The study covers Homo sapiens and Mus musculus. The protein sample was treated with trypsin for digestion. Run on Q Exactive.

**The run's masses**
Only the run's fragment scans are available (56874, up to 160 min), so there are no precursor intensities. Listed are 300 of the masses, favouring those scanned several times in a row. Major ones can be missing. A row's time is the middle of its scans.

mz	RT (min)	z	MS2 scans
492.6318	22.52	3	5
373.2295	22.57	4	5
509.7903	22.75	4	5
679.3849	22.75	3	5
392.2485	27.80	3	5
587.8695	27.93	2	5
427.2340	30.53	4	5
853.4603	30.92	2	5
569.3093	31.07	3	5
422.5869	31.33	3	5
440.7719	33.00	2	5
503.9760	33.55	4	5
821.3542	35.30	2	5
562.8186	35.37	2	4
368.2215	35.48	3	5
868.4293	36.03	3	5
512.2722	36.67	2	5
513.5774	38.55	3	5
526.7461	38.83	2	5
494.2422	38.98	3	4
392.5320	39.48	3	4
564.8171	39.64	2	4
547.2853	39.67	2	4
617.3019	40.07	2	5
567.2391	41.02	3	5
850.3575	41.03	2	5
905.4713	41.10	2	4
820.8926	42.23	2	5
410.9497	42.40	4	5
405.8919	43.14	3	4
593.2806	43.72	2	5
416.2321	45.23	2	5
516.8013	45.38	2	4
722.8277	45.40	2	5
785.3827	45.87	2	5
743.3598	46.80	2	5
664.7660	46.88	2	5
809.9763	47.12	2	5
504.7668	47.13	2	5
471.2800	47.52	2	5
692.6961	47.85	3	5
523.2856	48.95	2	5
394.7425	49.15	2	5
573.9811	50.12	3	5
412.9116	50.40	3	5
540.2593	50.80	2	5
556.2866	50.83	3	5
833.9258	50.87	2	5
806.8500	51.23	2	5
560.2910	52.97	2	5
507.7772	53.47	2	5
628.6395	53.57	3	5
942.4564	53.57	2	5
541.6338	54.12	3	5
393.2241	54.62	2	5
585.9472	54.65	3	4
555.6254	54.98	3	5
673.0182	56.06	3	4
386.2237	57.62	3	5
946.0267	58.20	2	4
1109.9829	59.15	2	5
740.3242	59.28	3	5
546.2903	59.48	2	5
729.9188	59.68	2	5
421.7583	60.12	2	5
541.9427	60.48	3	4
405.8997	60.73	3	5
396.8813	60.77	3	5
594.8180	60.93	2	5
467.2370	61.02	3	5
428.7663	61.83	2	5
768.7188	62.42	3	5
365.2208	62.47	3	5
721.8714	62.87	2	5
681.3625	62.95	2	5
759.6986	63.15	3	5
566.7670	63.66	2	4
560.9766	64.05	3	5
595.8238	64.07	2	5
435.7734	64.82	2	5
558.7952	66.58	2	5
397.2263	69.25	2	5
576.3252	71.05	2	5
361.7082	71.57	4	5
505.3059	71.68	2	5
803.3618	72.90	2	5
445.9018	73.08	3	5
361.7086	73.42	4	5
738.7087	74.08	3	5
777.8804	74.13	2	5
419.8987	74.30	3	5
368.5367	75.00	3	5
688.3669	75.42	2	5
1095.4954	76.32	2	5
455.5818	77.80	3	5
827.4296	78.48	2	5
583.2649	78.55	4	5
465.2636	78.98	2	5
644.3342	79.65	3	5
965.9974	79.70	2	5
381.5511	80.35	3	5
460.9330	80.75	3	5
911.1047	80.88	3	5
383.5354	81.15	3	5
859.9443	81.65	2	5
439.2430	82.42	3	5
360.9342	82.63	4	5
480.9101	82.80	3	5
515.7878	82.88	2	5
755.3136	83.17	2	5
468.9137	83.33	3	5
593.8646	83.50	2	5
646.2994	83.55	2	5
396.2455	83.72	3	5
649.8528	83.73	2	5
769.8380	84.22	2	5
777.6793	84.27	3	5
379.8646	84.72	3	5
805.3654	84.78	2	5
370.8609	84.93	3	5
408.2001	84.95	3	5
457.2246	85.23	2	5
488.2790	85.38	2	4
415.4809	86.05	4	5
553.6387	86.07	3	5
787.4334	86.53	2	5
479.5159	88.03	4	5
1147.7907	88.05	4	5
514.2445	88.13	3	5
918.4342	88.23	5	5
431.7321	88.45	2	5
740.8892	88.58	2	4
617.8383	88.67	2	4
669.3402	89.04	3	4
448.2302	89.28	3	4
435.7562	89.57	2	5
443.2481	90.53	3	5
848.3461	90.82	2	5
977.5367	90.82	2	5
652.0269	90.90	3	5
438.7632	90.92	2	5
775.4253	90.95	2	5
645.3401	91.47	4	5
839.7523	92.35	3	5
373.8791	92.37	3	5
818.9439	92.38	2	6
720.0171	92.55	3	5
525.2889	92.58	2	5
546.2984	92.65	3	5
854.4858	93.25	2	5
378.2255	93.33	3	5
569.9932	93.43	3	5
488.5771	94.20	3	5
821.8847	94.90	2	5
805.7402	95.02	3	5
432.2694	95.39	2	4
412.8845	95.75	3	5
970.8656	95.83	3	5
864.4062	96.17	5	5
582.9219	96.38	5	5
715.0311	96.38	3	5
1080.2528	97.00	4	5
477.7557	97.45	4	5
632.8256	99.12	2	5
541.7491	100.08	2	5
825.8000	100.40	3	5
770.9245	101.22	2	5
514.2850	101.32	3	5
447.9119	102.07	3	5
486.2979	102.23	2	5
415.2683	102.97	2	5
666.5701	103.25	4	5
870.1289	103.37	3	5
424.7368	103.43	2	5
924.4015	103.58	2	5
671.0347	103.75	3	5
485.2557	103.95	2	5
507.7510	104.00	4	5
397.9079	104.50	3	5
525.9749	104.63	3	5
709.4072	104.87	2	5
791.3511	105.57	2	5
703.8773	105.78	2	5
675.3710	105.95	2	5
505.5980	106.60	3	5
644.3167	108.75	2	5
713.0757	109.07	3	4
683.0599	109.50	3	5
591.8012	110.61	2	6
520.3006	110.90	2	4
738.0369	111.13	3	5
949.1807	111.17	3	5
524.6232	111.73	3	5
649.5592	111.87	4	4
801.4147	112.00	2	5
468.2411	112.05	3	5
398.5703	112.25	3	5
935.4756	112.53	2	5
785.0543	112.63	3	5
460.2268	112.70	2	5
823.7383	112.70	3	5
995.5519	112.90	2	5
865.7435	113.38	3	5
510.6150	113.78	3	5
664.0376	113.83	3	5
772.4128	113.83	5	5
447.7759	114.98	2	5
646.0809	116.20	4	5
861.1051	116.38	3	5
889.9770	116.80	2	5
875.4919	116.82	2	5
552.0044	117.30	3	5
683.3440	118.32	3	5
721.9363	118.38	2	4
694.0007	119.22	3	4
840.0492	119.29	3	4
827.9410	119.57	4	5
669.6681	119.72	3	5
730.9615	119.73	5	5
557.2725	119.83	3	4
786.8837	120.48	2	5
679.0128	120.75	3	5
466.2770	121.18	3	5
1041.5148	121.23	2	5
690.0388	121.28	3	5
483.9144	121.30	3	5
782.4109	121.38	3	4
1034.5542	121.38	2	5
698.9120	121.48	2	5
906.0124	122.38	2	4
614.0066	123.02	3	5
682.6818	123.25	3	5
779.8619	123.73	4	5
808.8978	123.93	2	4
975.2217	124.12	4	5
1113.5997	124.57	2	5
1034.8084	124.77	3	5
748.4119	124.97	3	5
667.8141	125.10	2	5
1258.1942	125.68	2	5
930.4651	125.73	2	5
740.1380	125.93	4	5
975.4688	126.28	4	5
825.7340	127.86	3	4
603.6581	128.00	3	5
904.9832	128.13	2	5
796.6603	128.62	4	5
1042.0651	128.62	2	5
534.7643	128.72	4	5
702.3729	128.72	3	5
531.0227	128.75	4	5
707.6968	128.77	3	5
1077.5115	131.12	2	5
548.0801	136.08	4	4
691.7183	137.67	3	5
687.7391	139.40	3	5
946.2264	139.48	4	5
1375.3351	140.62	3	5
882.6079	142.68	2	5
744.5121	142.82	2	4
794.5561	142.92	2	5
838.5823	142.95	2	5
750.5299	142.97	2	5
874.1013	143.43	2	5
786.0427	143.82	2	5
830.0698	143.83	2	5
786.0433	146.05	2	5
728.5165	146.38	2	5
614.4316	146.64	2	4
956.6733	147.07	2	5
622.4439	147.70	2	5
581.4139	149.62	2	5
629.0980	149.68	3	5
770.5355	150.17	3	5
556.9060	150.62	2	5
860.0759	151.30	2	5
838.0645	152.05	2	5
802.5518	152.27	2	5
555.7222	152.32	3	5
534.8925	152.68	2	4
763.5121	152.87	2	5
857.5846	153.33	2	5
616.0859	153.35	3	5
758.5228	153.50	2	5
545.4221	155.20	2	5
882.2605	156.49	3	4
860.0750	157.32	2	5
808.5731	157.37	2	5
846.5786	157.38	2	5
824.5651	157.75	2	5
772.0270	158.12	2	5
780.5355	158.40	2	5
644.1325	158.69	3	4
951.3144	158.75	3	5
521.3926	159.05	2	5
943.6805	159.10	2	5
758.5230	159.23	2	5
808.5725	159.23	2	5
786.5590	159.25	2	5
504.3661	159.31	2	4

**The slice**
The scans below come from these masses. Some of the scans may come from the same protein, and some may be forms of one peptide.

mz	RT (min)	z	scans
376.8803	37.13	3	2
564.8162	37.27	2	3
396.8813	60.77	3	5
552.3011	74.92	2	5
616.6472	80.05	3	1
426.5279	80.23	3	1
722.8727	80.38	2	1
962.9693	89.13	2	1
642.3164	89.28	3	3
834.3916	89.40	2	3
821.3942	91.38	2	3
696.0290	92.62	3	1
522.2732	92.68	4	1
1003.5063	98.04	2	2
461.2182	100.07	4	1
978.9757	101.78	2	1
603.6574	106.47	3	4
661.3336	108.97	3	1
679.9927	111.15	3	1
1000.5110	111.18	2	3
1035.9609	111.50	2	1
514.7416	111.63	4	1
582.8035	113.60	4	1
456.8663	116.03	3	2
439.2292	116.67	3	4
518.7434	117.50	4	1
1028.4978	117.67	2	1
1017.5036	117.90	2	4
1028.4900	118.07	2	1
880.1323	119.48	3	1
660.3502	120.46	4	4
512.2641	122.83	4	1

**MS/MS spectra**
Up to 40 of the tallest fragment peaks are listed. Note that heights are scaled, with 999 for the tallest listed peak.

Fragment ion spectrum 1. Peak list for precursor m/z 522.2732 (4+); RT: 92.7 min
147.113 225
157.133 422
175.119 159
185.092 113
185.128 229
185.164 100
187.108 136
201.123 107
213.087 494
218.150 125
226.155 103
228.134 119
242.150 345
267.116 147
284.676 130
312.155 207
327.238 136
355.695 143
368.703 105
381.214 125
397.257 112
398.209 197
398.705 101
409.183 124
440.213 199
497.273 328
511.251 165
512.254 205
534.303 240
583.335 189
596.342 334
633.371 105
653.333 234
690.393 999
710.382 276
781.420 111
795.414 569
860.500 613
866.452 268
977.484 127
Hits: {"GPKVDVNAPDVQAPDWHLK": "confident, 99%"}
From: Neuroblast differentiation-associated protein AHNAK (AHNAK, Q09666)
Labelled peaks: 147.113 y1; 312.155 int PDV; 355.695 b7^2; 397.257 y3; 398.209 y6^2; 440.213 int PDVQ; 497.273 b5; 511.251 int PDVQA; 583.335 y4; 596.342 b6; 653.333 y11^2; 710.382 b7; 781.420 b8; 795.414 y6; 866.452 y7; 977.484 y8-NH3

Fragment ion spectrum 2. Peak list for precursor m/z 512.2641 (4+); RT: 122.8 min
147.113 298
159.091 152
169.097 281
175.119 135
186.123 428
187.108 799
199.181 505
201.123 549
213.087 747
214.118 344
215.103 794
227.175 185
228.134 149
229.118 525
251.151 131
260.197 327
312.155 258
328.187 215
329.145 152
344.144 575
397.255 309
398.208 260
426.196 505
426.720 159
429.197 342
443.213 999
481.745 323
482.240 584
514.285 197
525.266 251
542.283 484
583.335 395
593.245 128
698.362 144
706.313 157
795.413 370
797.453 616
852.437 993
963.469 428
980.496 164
Hits: {"VDIDVPDVNVQGPDWHLK": "confident, 99%"}
From: Neuroblast differentiation-associated protein AHNAK (AHNAK, Q09666)
Labelled peaks: 147.113 y1; 159.091 imm(W); 186.123 int VN-CO; 187.108 a2; 201.123 int DI-CO; 213.087 int PD; 214.118 int VN; 215.103 b2; 228.134 int VQ; 229.118 int DI; 251.151 int HL; 260.197 y2; 312.155 int DVP; 328.187 b3; 329.145 int DVN; 344.144 int DID; 397.255 y3; 398.208 y6^2; 426.196 int PDVN; 426.720 y7^2; 443.213 b4; 481.745 y8-H2O^2; 482.240 y8-NH3^2; 514.285 a5; 525.266 int PDVNV; 542.283 b5; 583.335 y4; 698.362 y5; 795.413 y6; 852.437 y7; 963.469 y8-NH3; 980.496 y8

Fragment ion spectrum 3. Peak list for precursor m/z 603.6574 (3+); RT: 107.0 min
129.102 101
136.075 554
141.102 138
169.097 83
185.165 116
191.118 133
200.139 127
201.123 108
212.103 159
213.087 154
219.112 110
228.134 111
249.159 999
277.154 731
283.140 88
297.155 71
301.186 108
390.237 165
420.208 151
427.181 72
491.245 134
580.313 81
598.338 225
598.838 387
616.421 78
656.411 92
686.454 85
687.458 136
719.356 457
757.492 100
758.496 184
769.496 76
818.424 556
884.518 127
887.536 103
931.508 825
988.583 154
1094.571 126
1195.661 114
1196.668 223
Hits: {"APNISMPDVDLNLKGPK": "probable, 90%"}
From: Neuroblast differentiation-associated protein AHNAK (AHNAK, Q09666)
Labelled peaks: 129.102 y1-H2O; 141.102 a2; 169.097 b2; 283.140 b3; 301.186 y3; 598.338 y11^2; 656.411 y6; 769.496 y7; 884.518 y8; 1195.661 y11

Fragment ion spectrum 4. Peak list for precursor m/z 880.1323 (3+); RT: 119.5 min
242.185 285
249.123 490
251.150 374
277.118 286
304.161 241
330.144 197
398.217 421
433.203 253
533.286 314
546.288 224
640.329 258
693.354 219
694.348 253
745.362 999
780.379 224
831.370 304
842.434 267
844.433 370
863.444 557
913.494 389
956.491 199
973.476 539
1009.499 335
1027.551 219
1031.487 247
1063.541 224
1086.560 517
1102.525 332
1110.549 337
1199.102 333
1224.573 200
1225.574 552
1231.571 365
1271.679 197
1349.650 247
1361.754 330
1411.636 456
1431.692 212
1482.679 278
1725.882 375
Hits: {"IKGDVDVSVPEVEGKLEVPDMNIR": "probable, 90%"}
From: Neuroblast differentiation-associated protein AHNAK (AHNAK, Q09666)
Labelled peaks: 242.185 b2; 533.286 y4; 640.329 int PEVEGK; 745.362 y6; 842.434 y23^3; 844.433 y7; 863.444 y15^2; 913.494 b9; 956.491 y17^2; 973.476 y8; 1063.541 y19^2; 1086.560 y9; 1110.549 b21-NH3^2; 1199.102 y22^2; 1271.679 y11; 1725.882 y15

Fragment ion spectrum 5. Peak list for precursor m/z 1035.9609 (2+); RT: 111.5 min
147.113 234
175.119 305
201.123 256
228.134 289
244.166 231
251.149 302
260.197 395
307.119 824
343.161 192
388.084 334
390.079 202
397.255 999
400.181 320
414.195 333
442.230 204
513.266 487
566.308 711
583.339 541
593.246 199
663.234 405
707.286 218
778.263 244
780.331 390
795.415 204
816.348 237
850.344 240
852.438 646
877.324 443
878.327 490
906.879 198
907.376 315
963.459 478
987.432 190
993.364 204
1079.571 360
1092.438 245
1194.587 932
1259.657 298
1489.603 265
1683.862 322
Hits: {"VDINAPDVDVQGPDWHLK + an iron(III) ion in place of three protons (+52.911 Da) (site open)": "probable, 90%"}
From: Neuroblast differentiation-associated protein AHNAK (AHNAK, Q09666)
Labelled peaks: 147.113 y1; 228.134 int IN; 251.149 int HL; 260.197 y2; 343.161 int DIN; 397.255 y3; 400.181 int DVQG; 414.195 int DINA; 442.230 b4; 513.266 b5; 566.308 y4-NH3; 583.339 y4; 778.263 b7; 795.415 y6; 852.438 y7; 877.324 b8; 878.327 b8+i; 963.459 y8-NH3; 1079.571 y9; 1194.587 y10

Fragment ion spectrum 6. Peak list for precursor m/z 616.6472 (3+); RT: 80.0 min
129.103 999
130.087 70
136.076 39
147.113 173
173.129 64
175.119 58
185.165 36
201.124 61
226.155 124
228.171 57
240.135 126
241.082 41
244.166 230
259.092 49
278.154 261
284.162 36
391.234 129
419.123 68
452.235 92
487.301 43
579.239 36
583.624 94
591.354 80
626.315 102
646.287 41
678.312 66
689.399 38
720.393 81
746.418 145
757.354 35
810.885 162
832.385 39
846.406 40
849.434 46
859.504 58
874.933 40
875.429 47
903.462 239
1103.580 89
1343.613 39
Hits: {"VKGDMDVSLPKVEGDMK": "confident, 99%"}
From: Neuroblast differentiation-associated protein AHNAK (AHNAK, Q09666)
Labelled peaks: 129.103 y1-H2O; 130.087 y1-NH3; 147.113 y1; 228.171 b2; 278.154 y2; 419.123 int GDMD; 452.235 y8^2; 579.239 y5; 583.624 y16^3; 626.315 int PKVEGD; 646.287 b6; 678.312 y6; 810.885 y15^2; 832.385 b8; 874.933 y16^2; 875.429 y16^2+i; 903.462 y8; 1103.580 y10

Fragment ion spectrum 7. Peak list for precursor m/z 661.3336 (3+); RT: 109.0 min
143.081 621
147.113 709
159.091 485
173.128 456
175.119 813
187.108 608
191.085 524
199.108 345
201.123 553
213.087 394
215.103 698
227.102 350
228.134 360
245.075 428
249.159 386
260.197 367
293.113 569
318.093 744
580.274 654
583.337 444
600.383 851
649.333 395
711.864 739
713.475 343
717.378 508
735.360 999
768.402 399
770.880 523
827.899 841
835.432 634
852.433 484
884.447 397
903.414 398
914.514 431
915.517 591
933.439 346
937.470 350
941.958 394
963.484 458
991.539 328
Hits: {"VDINAPDVGVQGPDWHLK plus a sodium ion in place of a proton (+21.982 Da), site not determined": "probable, 90%"}
From: Neuroblast differentiation-associated protein AHNAK (AHNAK, Q09666)
Labelled peaks: 147.113 y1; 159.091 imm(W); 187.108 a2; 215.103 b2; 260.197 y2; 583.337 y4; 735.360 y13^2; 770.880 y14^2; 827.899 y15^2; 852.433 y7; 884.447 y16^2; 903.414 b9; 933.439 y17-NH3^2; 941.958 y17^2

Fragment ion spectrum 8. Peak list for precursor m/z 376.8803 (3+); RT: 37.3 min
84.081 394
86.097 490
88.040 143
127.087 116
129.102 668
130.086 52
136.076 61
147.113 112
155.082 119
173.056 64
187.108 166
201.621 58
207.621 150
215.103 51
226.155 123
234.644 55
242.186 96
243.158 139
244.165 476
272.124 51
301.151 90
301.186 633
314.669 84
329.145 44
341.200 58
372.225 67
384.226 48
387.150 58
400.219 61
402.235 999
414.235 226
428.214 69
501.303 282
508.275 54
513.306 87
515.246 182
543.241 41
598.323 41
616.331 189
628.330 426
Hits: {"IKGDVDVTGPK": "probable, 90%", "IKGDVDVSAPK": "unlikely, 10%"}
Another sequence also explains some of the peaks.
From: Neuroblast differentiation-associated protein AHNAK (AHNAK, Q09666)
Labelled peaks for the first candidate: 84.081 imm(K-NH3); 86.097 imm(L/I); 88.040 imm(D); 127.087 int GP-CO; 129.102 y1-H2O; 130.086 y1-NH3; 147.113 y1; 155.082 int GP; 173.056 int GD; 187.108 int DV-CO; 201.621 y4^2; 207.621 b4^2; 215.103 int DV; 226.155 y2-H2O; 242.186 b2; 244.165 y2; 272.124 int GDV; 301.151 int KGD; 301.186 y3; 314.669 b6^2; 384.226 y4-H2O; 387.150 int GDVD; 400.219 int KGDV; 402.235 y4; 414.235 b4; 501.303 y5; 508.275 y10^2; 513.306 b5; 598.323 y6-H2O; 616.331 y6; 628.330 b6

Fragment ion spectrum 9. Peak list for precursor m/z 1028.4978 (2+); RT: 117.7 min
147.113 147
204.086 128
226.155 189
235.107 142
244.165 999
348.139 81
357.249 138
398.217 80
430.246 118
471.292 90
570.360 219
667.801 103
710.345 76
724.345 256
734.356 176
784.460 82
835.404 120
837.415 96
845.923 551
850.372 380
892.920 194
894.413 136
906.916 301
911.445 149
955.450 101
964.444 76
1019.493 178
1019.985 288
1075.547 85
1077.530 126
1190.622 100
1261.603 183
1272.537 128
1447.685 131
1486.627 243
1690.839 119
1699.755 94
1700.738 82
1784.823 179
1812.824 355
Hits: {"FSMPGFKGEGPDVDVNLPK with a sodium ion in place of a proton (+21.982 Da); the site is not settled": "probable, 90%"}
From: Neuroblast differentiation-associated protein AHNAK (AHNAK, Q09666)
Labelled peaks: 147.113 y1; 226.155 y2-H2O; 235.107 b2; 244.165 y2; 348.139 b3-H2O; 357.249 y3; 430.246 int PGFK; 471.292 y4; 570.360 y5; 784.460 y7; 837.415 y16-NH3^2; 845.923 y16^2; 850.372 b16^2; 906.916 b17^2; 911.445 y17^2; 955.450 b18^2; 1019.493 prec-H2O^2; 1019.985 prec-NH3^2; 1075.547 y10; 1261.603 y12; 1272.537 b12; 1486.627 b14; 1690.839 y16; 1784.823 a17; 1812.824 b17

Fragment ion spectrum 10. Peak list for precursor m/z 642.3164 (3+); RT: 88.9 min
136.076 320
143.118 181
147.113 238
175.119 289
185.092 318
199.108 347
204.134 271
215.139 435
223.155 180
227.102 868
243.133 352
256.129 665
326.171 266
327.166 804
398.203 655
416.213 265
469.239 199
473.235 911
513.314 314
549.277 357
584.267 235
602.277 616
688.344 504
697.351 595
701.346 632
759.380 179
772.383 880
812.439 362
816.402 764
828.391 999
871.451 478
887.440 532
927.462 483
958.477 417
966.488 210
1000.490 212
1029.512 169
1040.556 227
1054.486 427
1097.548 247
Hits: {"GPKLDADMPEVAVEGPN[Deamidated]GK": "probable, 95%"}
From: Neuroblast differentiation-associated protein AHNAK (AHNAK, Q09666)
Labelled peaks: 147.113 y1; 199.108 int PE-CO; 204.134 y2; 227.102 int PE; 326.171 int PEV; 398.203 y4-H2O; 416.213 y4; 473.235 y5; 549.277 y11^2; 584.267 y6-H2O; 602.277 y6; 697.351 b7; 701.346 y7; 772.383 y8; 828.391 b8; 871.451 y9; 1000.490 y10; 1054.486 b10; 1097.548 y11

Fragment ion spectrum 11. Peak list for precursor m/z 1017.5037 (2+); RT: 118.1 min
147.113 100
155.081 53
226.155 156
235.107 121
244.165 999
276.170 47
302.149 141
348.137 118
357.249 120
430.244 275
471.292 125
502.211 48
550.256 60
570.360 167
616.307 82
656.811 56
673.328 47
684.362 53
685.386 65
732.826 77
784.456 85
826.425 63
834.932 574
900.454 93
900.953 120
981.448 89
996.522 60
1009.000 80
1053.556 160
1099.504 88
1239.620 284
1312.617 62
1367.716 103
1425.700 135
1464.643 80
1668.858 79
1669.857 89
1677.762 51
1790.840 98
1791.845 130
Compared with scan 9, this peptide measures about 21.99 Da lighter. The peaks in common include that scan's b2, y1, y2, y3, y4, y5 and y7. Moved by the same mass: that scan's b14 to 1464.643, b17 to 1790.840, y10 to 1053.556, y12 to 1239.620, y16 to 1668.858.
Hits: {"FSMPGFKGEGPDVDVNLPK": "confident, 99%"}
From: Neuroblast differentiation-associated protein AHNAK (AHNAK, Q09666)
Labelled peaks: 147.113 y1; 155.081 int PG; 226.155 y2-H2O; 235.107 b2; 244.165 y2; 276.170 int FK; 302.149 int PGF; 348.137 b3-H2O; 357.249 y3; 430.244 int PGFK; 471.292 y4; 502.211 b5-H2O; 570.360 y5; 616.307 int PGFKGE; 684.362 y13^2; 685.386 y6; 732.826 b14^2; 784.456 y7; 826.425 y16-NH3^2; 834.932 y16^2; 900.454 y17^2; 900.953 y17^2+i; 981.448 b9; 1053.556 y10; 1239.620 y12; 1367.716 y13; 1464.643 b14; 1668.858 y16; 1669.857 y16+i; 1677.762 b16; 1790.840 b17; 1791.845 b17+i

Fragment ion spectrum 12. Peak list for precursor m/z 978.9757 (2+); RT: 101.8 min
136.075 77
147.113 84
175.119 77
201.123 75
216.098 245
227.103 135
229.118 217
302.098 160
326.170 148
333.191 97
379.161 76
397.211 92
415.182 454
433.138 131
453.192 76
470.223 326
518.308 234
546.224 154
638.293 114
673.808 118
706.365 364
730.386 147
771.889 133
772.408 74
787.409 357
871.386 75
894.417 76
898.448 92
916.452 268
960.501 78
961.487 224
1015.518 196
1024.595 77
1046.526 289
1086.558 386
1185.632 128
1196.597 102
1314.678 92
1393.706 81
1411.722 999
Hits: {"LDADMPEVAVEGPN[Deamidated]GKWK": "confident, 98%"}
From: Neuroblast differentiation-associated protein AHNAK (AHNAK, Q09666)
Labelled peaks: 147.113 y1; 201.123 a2; 227.103 int PE; 229.118 b2; 302.098 int DAD; 326.170 int PEV; 333.191 y2; 397.211 int PEVA; 415.182 b4; 433.138 int DADM; 518.308 y4; 546.224 b5; 706.365 y13^2; 730.386 y6; 771.889 y14^2; 787.409 y7; 871.386 b8; 898.448 y8-H2O; 916.452 y8; 1015.518 y9; 1086.558 y10; 1185.632 y11; 1314.678 y12; 1393.706 y13-H2O; 1411.722 y13

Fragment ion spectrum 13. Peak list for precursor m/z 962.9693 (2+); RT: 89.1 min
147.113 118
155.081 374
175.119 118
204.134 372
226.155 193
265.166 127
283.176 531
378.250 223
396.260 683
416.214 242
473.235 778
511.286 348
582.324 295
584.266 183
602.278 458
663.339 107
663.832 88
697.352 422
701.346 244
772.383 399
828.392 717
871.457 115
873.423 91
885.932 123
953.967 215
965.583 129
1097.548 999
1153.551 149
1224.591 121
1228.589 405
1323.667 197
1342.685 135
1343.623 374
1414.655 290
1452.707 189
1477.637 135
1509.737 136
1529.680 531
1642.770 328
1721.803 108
Same neutral mass as scan 10, at another charge and at about the same time. Shared peaks include that scan's y2, y4, y5, y6, y7, y8, y9 and y11.
Hits: {"GPKLDADMPEVAVEGPN[Deamidated]GK": "confident, 99%"}
From: Neuroblast differentiation-associated protein AHNAK (AHNAK, Q09666)
Labelled peaks: 147.113 y1; 155.081 b2; 204.134 y2; 226.155 int PK; 265.166 b3-H2O; 283.176 b3; 378.250 b4-H2O; 396.260 b4; 416.214 y4; 473.235 y5; 511.286 b5; 582.324 b6; 584.266 y6-H2O; 602.278 y6; 697.352 b7; 701.346 y7; 772.383 y8; 828.392 b8; 871.457 y9; 885.932 y17^2; 953.967 prec-H2O^2; 1097.548 y11; 1153.551 b11; 1224.591 b12; 1228.589 y12; 1323.667 b13; 1343.623 y13; 1414.655 y14; 1452.707 b14; 1509.737 b15; 1529.680 y15; 1642.770 y16; 1721.803 b17

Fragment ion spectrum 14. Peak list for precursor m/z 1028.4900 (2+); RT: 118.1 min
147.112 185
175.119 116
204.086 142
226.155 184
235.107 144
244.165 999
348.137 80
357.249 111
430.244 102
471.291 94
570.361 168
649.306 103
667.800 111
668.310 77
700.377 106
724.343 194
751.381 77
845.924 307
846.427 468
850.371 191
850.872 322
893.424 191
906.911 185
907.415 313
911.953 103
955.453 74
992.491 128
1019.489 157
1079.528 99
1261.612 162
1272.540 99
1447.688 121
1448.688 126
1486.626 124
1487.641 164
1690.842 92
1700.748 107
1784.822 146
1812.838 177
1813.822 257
Hits: {"FSMPGFKGEGPDVDVNLPK with a sodium ion in place of a proton (+21.982 Da); the site is not settled": "possible, 40%"}
From: Neuroblast differentiation-associated protein AHNAK (AHNAK, Q09666), if the peptide is right
Labelled peaks: 147.112 y1; 226.155 y2-H2O; 235.107 b2; 244.165 y2; 348.137 b3-H2O; 357.249 y3; 430.244 int PGFK; 471.291 y4; 570.361 y5; 845.924 y16^2; 846.427 y16^2+i; 850.371 b16^2; 850.872 b16^2+i; 906.911 b17^2; 907.415 b17^2+i; 1019.489 prec-H2O^2; 1261.612 y12; 1486.626 b14; 1487.641 b14+i; 1690.842 y16; 1784.822 a17; 1812.838 b17

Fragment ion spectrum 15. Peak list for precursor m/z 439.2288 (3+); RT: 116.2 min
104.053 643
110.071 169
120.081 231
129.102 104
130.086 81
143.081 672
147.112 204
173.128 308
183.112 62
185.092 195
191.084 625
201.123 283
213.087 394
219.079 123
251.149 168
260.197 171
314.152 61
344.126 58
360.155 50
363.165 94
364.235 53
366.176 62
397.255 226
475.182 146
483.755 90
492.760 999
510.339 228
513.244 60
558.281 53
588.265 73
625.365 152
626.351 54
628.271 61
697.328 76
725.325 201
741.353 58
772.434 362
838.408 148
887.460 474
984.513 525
Hits: {"ISMPDFDLHLK": "confident, 99%"}
From: Neuroblast differentiation-associated protein AHNAK (AHNAK, Q09666)
Labelled peaks: 104.053 imm(M); 110.071 imm(H); 120.081 imm(F); 129.102 y1-H2O; 130.086 y1-NH3; 147.112 y1; 173.128 a2; 183.112 b2-H2O; 185.092 int PD-CO; 191.084 int SM-CO; 201.123 b2; 213.087 int PD; 219.079 int SM; 251.149 int LH; 260.197 y2; 314.152 b3-H2O; 344.126 int MPD; 360.155 int PDF; 364.235 int LHL; 366.176 int DLH; 397.255 y3; 475.182 int PDFD; 483.755 y8-H2O^2; 492.760 y8^2; 510.339 y4; 513.244 int FDLH; 558.281 y9^2; 588.265 int PDFDL; 625.365 y5; 725.325 int PDFDLH; 772.434 y6; 887.460 y7; 984.513 y8

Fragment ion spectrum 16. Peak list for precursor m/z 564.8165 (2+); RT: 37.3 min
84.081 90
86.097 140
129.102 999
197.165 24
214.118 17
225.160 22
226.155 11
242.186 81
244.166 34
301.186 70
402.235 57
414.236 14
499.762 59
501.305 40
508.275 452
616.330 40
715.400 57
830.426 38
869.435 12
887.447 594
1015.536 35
Same neutral mass as scan 8, at another charge and at about the same time. The peaks in common include scan 8's b2, b4, y2, y3, y4, y5, y6 and y10^2.
Hits: {"IKGDVDVTGPK": "probable, 95%"}
From: Neuroblast differentiation-associated protein AHNAK (AHNAK, Q09666)
Labelled peaks: 84.081 imm(K-NH3); 86.097 imm(L/I); 129.102 y1-H2O; 225.160 b2-NH3; 226.155 y2-H2O; 242.186 b2; 244.166 y2; 301.186 y3; 402.235 y4; 414.236 b4; 499.762 y10-NH3^2; 501.305 y5; 508.275 y10^2; 616.330 y6; 715.400 y7; 830.426 y8; 869.435 y9-H2O; 887.447 y9; 1015.536 y10

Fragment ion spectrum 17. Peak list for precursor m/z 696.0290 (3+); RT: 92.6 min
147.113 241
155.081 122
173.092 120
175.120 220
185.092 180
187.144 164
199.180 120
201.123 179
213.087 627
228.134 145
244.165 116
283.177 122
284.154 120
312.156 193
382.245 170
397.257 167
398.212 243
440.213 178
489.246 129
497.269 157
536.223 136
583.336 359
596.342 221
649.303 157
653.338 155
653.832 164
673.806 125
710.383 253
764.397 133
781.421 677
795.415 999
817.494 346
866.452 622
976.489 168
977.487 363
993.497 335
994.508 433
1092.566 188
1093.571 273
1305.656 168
Same neutral mass as scan 1, in a different charge state and at about the same time. Shared peaks include scan 1's b8, y1, y3, y4, y6, y6^2, y7 and y11^2.
Hits: {"GPKVDVNAPDVQAPDWHLK": "confident, 99%"}
From: Neuroblast differentiation-associated protein AHNAK (AHNAK, Q09666)
Labelled peaks: 147.113 y1; 155.081 b2; 185.092 int PD-CO; 213.087 int PD; 228.134 int VQ; 283.177 b3; 312.156 int PDV; 382.245 b4; 397.257 y3; 398.212 y6^2; 440.213 int PDVQ; 489.246 y8-NH3^2; 497.269 b5; 536.223 int PDWH; 583.336 y4; 596.342 b6; 653.338 y11^2; 710.383 b7; 764.397 b8-NH3; 781.421 b8; 795.415 y6; 866.452 y7; 977.487 y8-NH3; 993.497 b10; 994.508 y8; 1092.566 b11; 1093.571 y9; 1305.656 y11

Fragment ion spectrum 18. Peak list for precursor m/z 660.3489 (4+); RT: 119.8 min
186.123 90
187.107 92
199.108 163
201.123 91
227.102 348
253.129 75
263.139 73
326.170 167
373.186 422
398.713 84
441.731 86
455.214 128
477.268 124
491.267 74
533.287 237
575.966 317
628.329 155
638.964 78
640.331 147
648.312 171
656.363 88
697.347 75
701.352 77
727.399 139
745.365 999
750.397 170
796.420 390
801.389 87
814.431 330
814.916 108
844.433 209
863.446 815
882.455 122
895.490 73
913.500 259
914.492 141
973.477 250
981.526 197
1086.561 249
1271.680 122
Same neutral mass as scan 4, at another charge and at about the same time. Recurring here: that scan's b9, y4, y6, y7, y8, y9, y11 and y15^2.
Hits: {"IKGDVDVSVPEVEGKLEVPDMNIR": "confident, 99%"}
From: Neuroblast differentiation-associated protein AHNAK (AHNAK, Q09666)
Labelled peaks: 186.123 int KG; 187.107 int VS; 199.108 b4-NH3^2; 227.102 int PE; 326.170 int VPE; 373.186 y6^2; 398.713 b8-H2O^2; 455.214 int PEVE; 533.287 y4; 575.966 y15^3; 628.329 b6; 640.331 int PEVEGK; 648.312 y5; 727.399 b7; 745.365 y6; 750.397 y13^2; 796.420 b8-H2O; 814.431 b8; 814.916 y14^2; 844.433 y7; 863.446 y15^2; 895.490 b9-H2O; 913.500 b9; 973.477 y8; 1086.561 y9; 1271.680 y11

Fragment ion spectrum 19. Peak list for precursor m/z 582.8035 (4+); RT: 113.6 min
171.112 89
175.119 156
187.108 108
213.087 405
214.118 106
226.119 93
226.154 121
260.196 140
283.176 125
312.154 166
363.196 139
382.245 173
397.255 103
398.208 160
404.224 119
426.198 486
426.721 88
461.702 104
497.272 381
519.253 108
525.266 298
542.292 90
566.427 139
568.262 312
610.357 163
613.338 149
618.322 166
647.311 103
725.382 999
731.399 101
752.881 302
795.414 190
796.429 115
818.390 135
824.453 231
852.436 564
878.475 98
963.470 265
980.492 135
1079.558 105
Compared with scan 2, the neutral mass is about 282.16 Da heavier. The peaks in common include scan 2's y2, y3, y6, y6^2, y7, y7^2 and y8. Moved by the same mass: scan 2's b2 to 497.272 (b5 here), b3 to 610.357 (b6 here), b4 to 725.382 (b7 here), b5 to 824.453 (b8 here).
Hits: {"GPKVDIDVPDVNVQGPDWHLK": "confident, 99%"}
From: Neuroblast differentiation-associated protein AHNAK (AHNAK, Q09666)
Labelled peaks: 213.087 int PD; 214.118 int VN; 226.154 int PK; 260.196 y2; 283.176 b3; 312.154 int DVP; 363.196 b7^2; 382.245 b4; 397.255 y3; 398.208 y6^2; 426.198 int PDVN; 426.721 y7^2; 497.272 b5; 525.266 int PDVNV; 610.357 b6; 725.382 b7; 752.881 y13^2; 795.414 y6; 824.453 b8; 852.436 y7; 963.470 y8-NH3; 980.492 y8; 1079.558 y9

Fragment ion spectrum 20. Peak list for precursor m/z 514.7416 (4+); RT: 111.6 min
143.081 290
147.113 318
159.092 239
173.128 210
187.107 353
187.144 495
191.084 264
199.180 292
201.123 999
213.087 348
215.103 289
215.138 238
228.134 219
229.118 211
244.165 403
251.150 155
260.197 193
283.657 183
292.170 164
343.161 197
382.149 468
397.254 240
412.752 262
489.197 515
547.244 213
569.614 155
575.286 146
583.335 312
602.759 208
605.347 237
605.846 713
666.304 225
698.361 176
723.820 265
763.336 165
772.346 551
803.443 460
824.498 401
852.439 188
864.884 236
Against scan 5, this peptide measures about 14.97 Da lighter. Recurring here: that scan's y1, y2, y3, y4 and y7.
Hits: {"VDINAPDVDVQGPDWHLK and a calcium ion in place of two protons (+37.947 Da), position not fixed by the fragments": "probable, 90%"}
From: Neuroblast differentiation-associated protein AHNAK (AHNAK, Q09666)
Labelled peaks: 147.113 y1; 159.092 imm(W); 187.107 a2; 215.103 b2; 260.197 y2; 283.657 y4-NH3^2; 292.170 y4^2; 343.161 int DIN; 397.254 y3; 583.335 y4; 666.304 y11^2; 698.361 y5; 723.820 y12^2; 763.336 y13-H2O^2; 772.346 y13^2; 852.439 y7; 864.884 y15^2

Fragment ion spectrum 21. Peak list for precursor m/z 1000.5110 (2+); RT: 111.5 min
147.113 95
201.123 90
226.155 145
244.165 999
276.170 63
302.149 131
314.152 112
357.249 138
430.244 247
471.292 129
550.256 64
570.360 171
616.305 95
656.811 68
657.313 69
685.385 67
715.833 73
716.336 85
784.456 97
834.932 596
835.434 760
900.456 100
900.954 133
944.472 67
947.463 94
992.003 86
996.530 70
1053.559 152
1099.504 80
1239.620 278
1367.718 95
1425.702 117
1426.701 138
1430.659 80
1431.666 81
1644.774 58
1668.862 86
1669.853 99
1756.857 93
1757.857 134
Hits: {"ISMPGFKGEGPDVDVNLPK": "confident, 99%"}
From: Neuroblast differentiation-associated protein AHNAK (AHNAK, Q09666)
Labelled peaks: 147.113 y1; 201.123 b2; 226.155 y2-H2O; 244.165 y2; 276.170 int FK; 302.149 int PGF; 314.152 b3-H2O; 357.249 y3; 430.244 int PGFK; 471.292 y4; 570.360 y5; 616.305 int PGFKGE; 685.385 y6; 715.833 b14^2; 716.336 b14^2+i; 784.456 y7; 834.932 y16^2; 835.434 y16^2+i; 900.456 y17^2; 900.954 y17^2+i; 947.463 b9; 992.003 prec-NH3^2; 996.530 y9; 1053.559 y10; 1239.620 y12; 1367.718 y13; 1430.659 b14; 1431.666 b14+i; 1668.862 y16; 1669.853 y16+i; 1756.857 b17; 1757.857 b17+i

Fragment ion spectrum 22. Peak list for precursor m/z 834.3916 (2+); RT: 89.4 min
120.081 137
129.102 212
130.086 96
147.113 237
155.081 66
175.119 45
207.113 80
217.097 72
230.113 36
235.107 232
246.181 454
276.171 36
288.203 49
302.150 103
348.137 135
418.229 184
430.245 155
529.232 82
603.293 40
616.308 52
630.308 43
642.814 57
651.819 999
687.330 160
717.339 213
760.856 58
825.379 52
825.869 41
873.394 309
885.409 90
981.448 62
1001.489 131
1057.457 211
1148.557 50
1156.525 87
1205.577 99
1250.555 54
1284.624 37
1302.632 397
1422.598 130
Hits: {"FSMPGFKGEGPDGDVK": "confident, 99%"}
From: Neuroblast differentiation-associated protein AHNAK (AHNAK, Q09666)
Labelled peaks: 120.081 imm(F); 129.102 y1-H2O; 130.086 y1-NH3; 147.113 y1; 155.081 int PG; 207.113 a2; 217.097 b2-H2O; 235.107 b2; 246.181 y2; 276.171 int FK; 302.150 int PGF; 348.137 b3-H2O; 418.229 y4; 430.245 int PGFK; 603.293 y12^2; 616.308 int PGFKGE; 630.308 y6; 642.814 y13-H2O^2; 651.819 y13^2; 687.330 y7; 717.339 y14^2; 760.856 y15^2; 825.379 prec-H2O^2; 825.869 prec-NH3^2; 873.394 y9; 981.448 b9; 1001.489 y10; 1148.557 y11; 1205.577 y12; 1250.555 b12; 1284.624 y13-H2O; 1302.632 y13; 1422.598 b14

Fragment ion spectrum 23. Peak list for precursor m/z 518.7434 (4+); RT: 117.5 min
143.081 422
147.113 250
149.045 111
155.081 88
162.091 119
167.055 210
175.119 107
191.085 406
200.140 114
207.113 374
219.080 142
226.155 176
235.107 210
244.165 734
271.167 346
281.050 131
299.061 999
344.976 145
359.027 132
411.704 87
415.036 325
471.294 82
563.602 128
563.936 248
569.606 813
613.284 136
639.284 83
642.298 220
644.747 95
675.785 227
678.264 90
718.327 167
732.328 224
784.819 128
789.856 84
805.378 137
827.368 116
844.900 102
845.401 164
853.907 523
Relative to scan 11, this peptide measures about 37.95 Da heavier. Recurring here: scan 11's b2, y1, y2 and y4. Moved by the same mass, divided by the ion's charge: scan 11's y16^2 to 853.907.
Hits: {"FSMPGFKGEGPDVDVNLPK plus a calcium ion in place of two protons (+37.947 Da), site not determined": "probable, 90%"}
From: Neuroblast differentiation-associated protein AHNAK (AHNAK, Q09666)
Labelled peaks: 147.113 y1; 155.081 int PG; 191.085 int SM-CO; 207.113 a2; 219.080 int SM; 226.155 y2-H2O; 235.107 b2; 244.165 y2; 411.704 y7^2; 471.294 y4; 569.606 y16^3; 613.284 y17^3; 639.284 y12^2; 642.298 y18^3; 805.378 y15^2; 844.900 y16-H2O^2; 845.401 y16-NH3^2; 853.907 y16^2

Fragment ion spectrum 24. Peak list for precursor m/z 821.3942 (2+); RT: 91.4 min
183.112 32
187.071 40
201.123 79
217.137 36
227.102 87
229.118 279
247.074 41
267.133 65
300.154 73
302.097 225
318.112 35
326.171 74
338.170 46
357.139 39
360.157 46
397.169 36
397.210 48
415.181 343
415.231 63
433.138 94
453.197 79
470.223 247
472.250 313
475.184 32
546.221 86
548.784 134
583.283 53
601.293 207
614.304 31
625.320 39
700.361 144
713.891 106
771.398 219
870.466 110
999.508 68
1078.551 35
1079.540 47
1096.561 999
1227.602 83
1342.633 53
Relative to scan 12, the neutral mass is about 315.16 Da lighter. Recurring here: scan 12's b2, b4 and b5. Shifted by that mass: that scan's y6 to 415.231 (y4 here), y7 to 472.250 (y5 here), y8 to 601.293 (y6 here), y9 to 700.361 (y7 here), y10 to 771.398 (y8 here).
Hits: {"LDADMPEVAVEGPNGK": "confident, 99%"}
From: Neuroblast differentiation-associated protein AHNAK (AHNAK, Q09666)
Labelled peaks: 187.071 int DA; 201.123 a2; 227.102 int PE; 229.118 b2; 247.074 int DM; 300.154 b3; 302.097 int DAD; 318.112 int ADM; 326.171 int PEV; 397.169 b4-H2O; 397.210 int PEVA; 415.181 b4; 415.231 y4; 433.138 int DADM; 472.250 y5; 546.221 b5; 548.784 y11^2; 583.283 y6-H2O; 601.293 y6; 614.304 y12^2; 625.320 int PEVAVE; 700.361 y7; 771.398 y8; 870.466 y9; 999.508 y10; 1078.551 y11-H2O; 1079.540 y11-NH3; 1096.561 y11; 1227.602 y12; 1342.633 y13

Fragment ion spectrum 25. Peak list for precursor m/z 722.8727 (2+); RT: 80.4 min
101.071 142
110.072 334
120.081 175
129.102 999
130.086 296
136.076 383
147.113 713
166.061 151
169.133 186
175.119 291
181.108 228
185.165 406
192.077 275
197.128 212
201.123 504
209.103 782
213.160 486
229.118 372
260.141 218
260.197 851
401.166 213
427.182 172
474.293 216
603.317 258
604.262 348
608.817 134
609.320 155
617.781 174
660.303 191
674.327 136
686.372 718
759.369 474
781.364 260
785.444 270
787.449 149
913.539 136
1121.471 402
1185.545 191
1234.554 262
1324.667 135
Hits: {"VEGDMKVPDVDIK": "confident, 99%"}
From: Neuroblast differentiation-associated protein AHNAK (AHNAK, Q09666)
Labelled peaks: 129.102 y1-H2O; 130.086 y1-NH3; 147.113 y1; 169.133 int VP-CO; 197.128 int VP; 201.123 a2; 229.118 b2; 260.141 int MK; 260.197 y2; 401.166 b4; 427.182 int PDVD; 474.293 y4; 608.817 y11^2; 609.320 y11^2+i; 660.303 b6; 686.372 y6; 759.369 b7; 785.444 y7; 913.539 y8; 1185.545 b11

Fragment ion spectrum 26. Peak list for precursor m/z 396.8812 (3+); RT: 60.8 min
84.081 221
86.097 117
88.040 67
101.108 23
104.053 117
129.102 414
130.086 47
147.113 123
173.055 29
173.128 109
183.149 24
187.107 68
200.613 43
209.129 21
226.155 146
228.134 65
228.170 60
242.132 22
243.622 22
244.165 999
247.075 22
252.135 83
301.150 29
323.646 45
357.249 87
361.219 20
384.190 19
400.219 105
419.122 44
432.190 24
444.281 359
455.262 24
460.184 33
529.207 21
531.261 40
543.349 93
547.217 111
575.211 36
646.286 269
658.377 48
Relative to scan 6, the neutral mass is about 659.30 Da lighter. Recurring here: that scan's b2, b6 and y1. Moved by the same mass: scan 6's y8 to 244.165 (y2 here), y10 to 444.281 (y4 here).
Hits: {"VKGDMDVSLPK": "probable, 90%"}
From: Neuroblast differentiation-associated protein AHNAK (AHNAK, Q09666)
Labelled peaks: 84.081 imm(K-NH3); 86.097 imm(L/I); 88.040 imm(D); 101.108 imm(K); 104.053 imm(M); 129.102 y1-H2O; 130.086 y1-NH3; 147.113 y1; 173.055 int GD; 187.107 int VS; 200.613 b4^2; 226.155 y2-H2O; 228.170 b2; 244.165 y2; 247.075 int DM; 301.150 int KGD; 323.646 b6^2; 357.249 y3; 400.219 b4; 419.122 int GDMD; 432.190 int KGDM; 444.281 y4; 531.261 b5; 543.349 y5; 646.286 b6; 658.377 y6

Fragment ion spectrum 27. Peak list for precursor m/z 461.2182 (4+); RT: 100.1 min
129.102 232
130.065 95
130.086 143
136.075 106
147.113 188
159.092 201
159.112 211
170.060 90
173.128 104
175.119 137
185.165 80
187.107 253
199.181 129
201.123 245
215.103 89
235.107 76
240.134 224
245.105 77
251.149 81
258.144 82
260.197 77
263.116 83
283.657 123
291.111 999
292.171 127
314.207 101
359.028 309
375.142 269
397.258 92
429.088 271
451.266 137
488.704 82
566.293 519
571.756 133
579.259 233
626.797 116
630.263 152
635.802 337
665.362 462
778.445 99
Hits: {"VDVNAPDVQAPDWHLK, carrying a calcium ion in place of two protons (+37.947 Da) at an undetermined site": "possible, 40%"}
From: Neuroblast differentiation-associated protein AHNAK (AHNAK, Q09666), if the peptide is right
Labelled peaks: 129.102 y1-H2O; 130.086 y1-NH3; 147.113 y1; 159.092 imm(W); 187.107 a2; 215.103 b2; 260.197 y2; 283.657 y4-NH3^2; 292.171 y4^2; 397.258 y3

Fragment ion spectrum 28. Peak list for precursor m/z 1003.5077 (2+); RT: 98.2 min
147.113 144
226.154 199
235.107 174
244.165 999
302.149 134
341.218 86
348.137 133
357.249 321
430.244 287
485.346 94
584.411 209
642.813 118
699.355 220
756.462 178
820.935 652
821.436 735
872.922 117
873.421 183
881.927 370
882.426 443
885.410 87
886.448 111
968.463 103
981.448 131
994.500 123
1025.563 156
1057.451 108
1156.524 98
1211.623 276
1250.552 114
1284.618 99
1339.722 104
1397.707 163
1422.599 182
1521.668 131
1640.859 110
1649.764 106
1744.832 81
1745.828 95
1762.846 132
Relative to scan 22, the neutral mass is about 338.23 Da heavier. Recurring here: scan 22's b2, b9, b12, b14 and y1. Moved by the same mass: scan 22's y2 to 584.411 (y5 here), y4 to 756.462 (y7 here), y7 to 1025.563 (y10 here), y9 to 1211.623 (y12 here), y10 to 1339.722 (y13 here).
Hits: {"FSMPGFKGEGPDGDVKLPK": "confident, 99%"}
From: Neuroblast differentiation-associated protein AHNAK (AHNAK, Q09666)
Labelled peaks: 147.113 y1; 226.154 y2-H2O; 235.107 b2; 244.165 y2; 302.149 int PGF; 348.137 b3-H2O; 357.249 y3; 430.244 int PGFK; 485.346 y4; 584.411 y5; 756.462 y7; 820.935 y16^2; 821.436 y16^2+i; 872.922 b17-H2O^2; 873.421 b17-NH3^2; 881.927 b17^2; 882.426 b17^2+i; 886.448 y17^2; 981.448 b9; 994.500 prec-H2O^2; 1025.563 y10; 1211.623 y12; 1250.552 b12; 1339.722 y13; 1422.599 b14; 1521.668 b15; 1640.859 y16; 1649.764 b16; 1744.832 b17-H2O; 1745.828 b17-NH3; 1762.846 b17

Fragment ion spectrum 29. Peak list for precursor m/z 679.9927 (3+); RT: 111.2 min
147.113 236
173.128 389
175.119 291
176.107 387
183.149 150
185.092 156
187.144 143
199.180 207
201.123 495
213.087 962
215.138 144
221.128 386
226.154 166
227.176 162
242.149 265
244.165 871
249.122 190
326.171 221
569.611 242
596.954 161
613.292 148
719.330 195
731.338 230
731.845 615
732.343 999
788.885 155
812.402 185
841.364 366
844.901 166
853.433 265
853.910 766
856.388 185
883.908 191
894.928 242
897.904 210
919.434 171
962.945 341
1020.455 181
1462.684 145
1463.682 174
Hits: {"ISMPGFKGEGPDVDVNLPK + a calcium ion in place of two protons (+37.947 Da) (site open)": "possible, 40%"}
From: Neuroblast differentiation-associated protein AHNAK (AHNAK, Q09666), if the peptide is right
Labelled peaks: 147.113 y1; 173.128 a2; 201.123 b2; 226.154 y2-H2O; 244.165 y2; 569.611 y16^3; 841.364 b16^2; 844.901 y16-H2O^2; 853.910 y16^2; 897.904 b17^2; 919.434 y17^2; 962.945 y18^2

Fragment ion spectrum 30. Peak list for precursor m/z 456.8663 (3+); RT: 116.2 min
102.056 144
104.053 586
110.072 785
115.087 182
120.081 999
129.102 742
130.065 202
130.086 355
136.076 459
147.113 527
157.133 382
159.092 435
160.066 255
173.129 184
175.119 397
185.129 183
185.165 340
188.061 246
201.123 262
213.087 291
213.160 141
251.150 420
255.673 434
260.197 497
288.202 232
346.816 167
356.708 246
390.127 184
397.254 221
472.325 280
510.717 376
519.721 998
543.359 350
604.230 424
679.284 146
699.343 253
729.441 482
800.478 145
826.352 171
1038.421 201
Compared with scan 15, this peptide measures about 52.91 Da heavier. Shared peaks include that scan's b2, y1, y2 and y3.
Hits: {"ISMPDFDLHLK with an iron(III) ion in place of three protons (+52.911 Da) (unlocalised)": "probable, 90%"}
From: Neuroblast differentiation-associated protein AHNAK (AHNAK, Q09666)
Labelled peaks: 104.053 imm(M); 110.072 imm(H); 120.081 imm(F); 129.102 y1-H2O; 130.086 y1-NH3; 147.113 y1; 173.129 a2; 201.123 b2; 255.673 y4^2; 260.197 y2; 397.254 y3

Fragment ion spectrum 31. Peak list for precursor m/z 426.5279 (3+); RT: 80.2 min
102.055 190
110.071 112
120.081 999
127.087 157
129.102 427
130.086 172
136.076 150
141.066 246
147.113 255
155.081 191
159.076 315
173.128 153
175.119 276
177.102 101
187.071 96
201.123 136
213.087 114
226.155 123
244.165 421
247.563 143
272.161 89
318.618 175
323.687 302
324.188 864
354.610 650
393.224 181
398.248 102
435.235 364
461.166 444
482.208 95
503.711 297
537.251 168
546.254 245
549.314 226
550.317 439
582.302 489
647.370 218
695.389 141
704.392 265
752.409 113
Hits: {"GEGPDVDVNLPK with a calcium ion in place of two protons (+37.947 Da); the site is not settled": "possible, 40%"}
From: Neuroblast differentiation-associated protein AHNAK (AHNAK, Q09666), if the peptide is right
Labelled peaks: 102.055 imm(E); 129.102 y1-H2O; 130.086 y1-NH3; 147.113 y1; 159.076 a2; 187.071 b2; 226.155 y2-H2O; 244.165 y2; 537.251 y10-H2O^2; 546.254 y10^2

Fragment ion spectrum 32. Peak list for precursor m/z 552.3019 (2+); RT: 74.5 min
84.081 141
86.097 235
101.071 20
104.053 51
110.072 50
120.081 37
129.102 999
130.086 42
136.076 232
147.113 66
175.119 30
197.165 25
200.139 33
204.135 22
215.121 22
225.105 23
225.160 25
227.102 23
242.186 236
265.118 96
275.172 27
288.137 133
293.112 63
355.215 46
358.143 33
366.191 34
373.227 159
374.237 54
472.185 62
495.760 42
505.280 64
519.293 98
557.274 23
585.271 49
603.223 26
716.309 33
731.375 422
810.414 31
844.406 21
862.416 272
Hits: {"LKMPEMNIK": "confident, 99%"}
From: Neuroblast differentiation-associated protein AHNAK (AHNAK, Q09666)
Labelled peaks: 84.081 imm(K-NH3); 86.097 imm(L/I); 104.053 imm(M); 129.102 y1-H2O; 130.086 y1-NH3; 147.113 y1; 225.160 b2-NH3; 227.102 int PE; 242.186 b2; 355.215 b3-H2O; 358.143 int MPE; 366.191 y6^2; 373.227 b3; 374.237 y3; 472.185 int PEMN; 495.760 y8^2; 505.280 y4; 585.271 int PEMNI; 731.375 y6; 844.406 b7; 862.416 y7

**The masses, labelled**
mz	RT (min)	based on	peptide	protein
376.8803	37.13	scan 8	IKGDVDVTGPK	AHNAK
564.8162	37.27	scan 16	IKGDVDVTGPK	AHNAK
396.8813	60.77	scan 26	VKGDMDVSLPK	AHNAK
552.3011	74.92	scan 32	LKMPEMNIK	AHNAK
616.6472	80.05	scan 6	VKGDMDVSLPKVEGDMK	AHNAK
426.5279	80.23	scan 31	GEGPDVDVNLPK with a calcium ion in place of two protons (+37.947 Da) (unlocalised) (only a guess)	AHNAK, if the peptide is right
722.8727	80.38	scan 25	VEGDMKVPDVDIK	AHNAK
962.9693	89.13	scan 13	GPKLDADMPEVAVEGPN[Deamidated]GK	AHNAK
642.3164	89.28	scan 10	GPKLDADMPEVAVEGPN[Deamidated]GK	AHNAK
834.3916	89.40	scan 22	FSMPGFKGEGPDGDVK	AHNAK
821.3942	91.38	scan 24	LDADMPEVAVEGPNGK	AHNAK
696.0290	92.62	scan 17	GPKVDVNAPDVQAPDWHLK	AHNAK
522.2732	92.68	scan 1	GPKVDVNAPDVQAPDWHLK	AHNAK
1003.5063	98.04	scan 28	FSMPGFKGEGPDGDVKLPK	AHNAK
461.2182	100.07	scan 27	VDVNAPDVQAPDWHLK, carrying a calcium ion in place of two protons (+37.947 Da) at an undetermined site (only a guess)	AHNAK, if the peptide is right
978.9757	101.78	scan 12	LDADMPEVAVEGPN[Deamidated]GKWK	AHNAK
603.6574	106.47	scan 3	APNISMPDVDLNLKGPK	AHNAK
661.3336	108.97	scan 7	VDINAPDVGVQGPDWHLK with a sodium ion in place of a proton (+21.982 Da); the site is not settled	AHNAK
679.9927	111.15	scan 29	ISMPGFKGEGPDVDVNLPK with a calcium ion in place of two protons (+37.947 Da) (unlocalised) (only a guess)	AHNAK, if the peptide is right
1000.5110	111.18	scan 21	ISMPGFKGEGPDVDVNLPK	AHNAK
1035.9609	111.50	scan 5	VDINAPDVDVQGPDWHLK plus an iron(III) ion in place of three protons (+52.911 Da), site not determined	AHNAK
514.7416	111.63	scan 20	VDINAPDVDVQGPDWHLK plus a calcium ion in place of two protons (+37.947 Da), site not determined	AHNAK
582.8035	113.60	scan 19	GPKVDIDVPDVNVQGPDWHLK	AHNAK
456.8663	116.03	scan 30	ISMPDFDLHLK and an iron(III) ion in place of three protons (+52.911 Da), position not fixed by the fragments	AHNAK
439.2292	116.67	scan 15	ISMPDFDLHLK	AHNAK
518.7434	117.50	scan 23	FSMPGFKGEGPDVDVNLPK + a calcium ion in place of two protons (+37.947 Da) (site open)	AHNAK
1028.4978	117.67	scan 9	FSMPGFKGEGPDVDVNLPK plus a sodium ion in place of a proton (+21.982 Da), site not determined	AHNAK
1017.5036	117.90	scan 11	FSMPGFKGEGPDVDVNLPK	AHNAK
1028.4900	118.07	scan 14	FSMPGFKGEGPDVDVNLPK and a sodium ion in place of a proton (+21.982 Da), position not fixed by the fragments (only a guess)	AHNAK, if the peptide is right
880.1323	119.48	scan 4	IKGDVDVSVPEVEGKLEVPDMNIR	AHNAK
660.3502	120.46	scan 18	IKGDVDVSVPEVEGKLEVPDMNIR	AHNAK
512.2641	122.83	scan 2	VDIDVPDVNVQGPDWHLK	AHNAK

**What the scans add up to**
- Scans 1, 2, 3, 4, 5, 6, 7, 8, 9, 10, 11, 12, 13, 15, 16, 17, 18, 19, 20, 21, 22, 23, 24, 25, 26, 28, 30 and 32: 20 peptides of Neuroblast differentiation-associated protein AHNAK (AHNAK, Q09666). These scans cover residues 2350-2370, 2450-2509, 2567-2575, 2579-2589, 2620-2637, 2646-2664, 2774-2792, 2849-2859, 2873-2893, 3030-3048, 3105-3128 and 3132-3149 of its 5890 residues. Scans 14, 27, 29 and 31 may belong here too.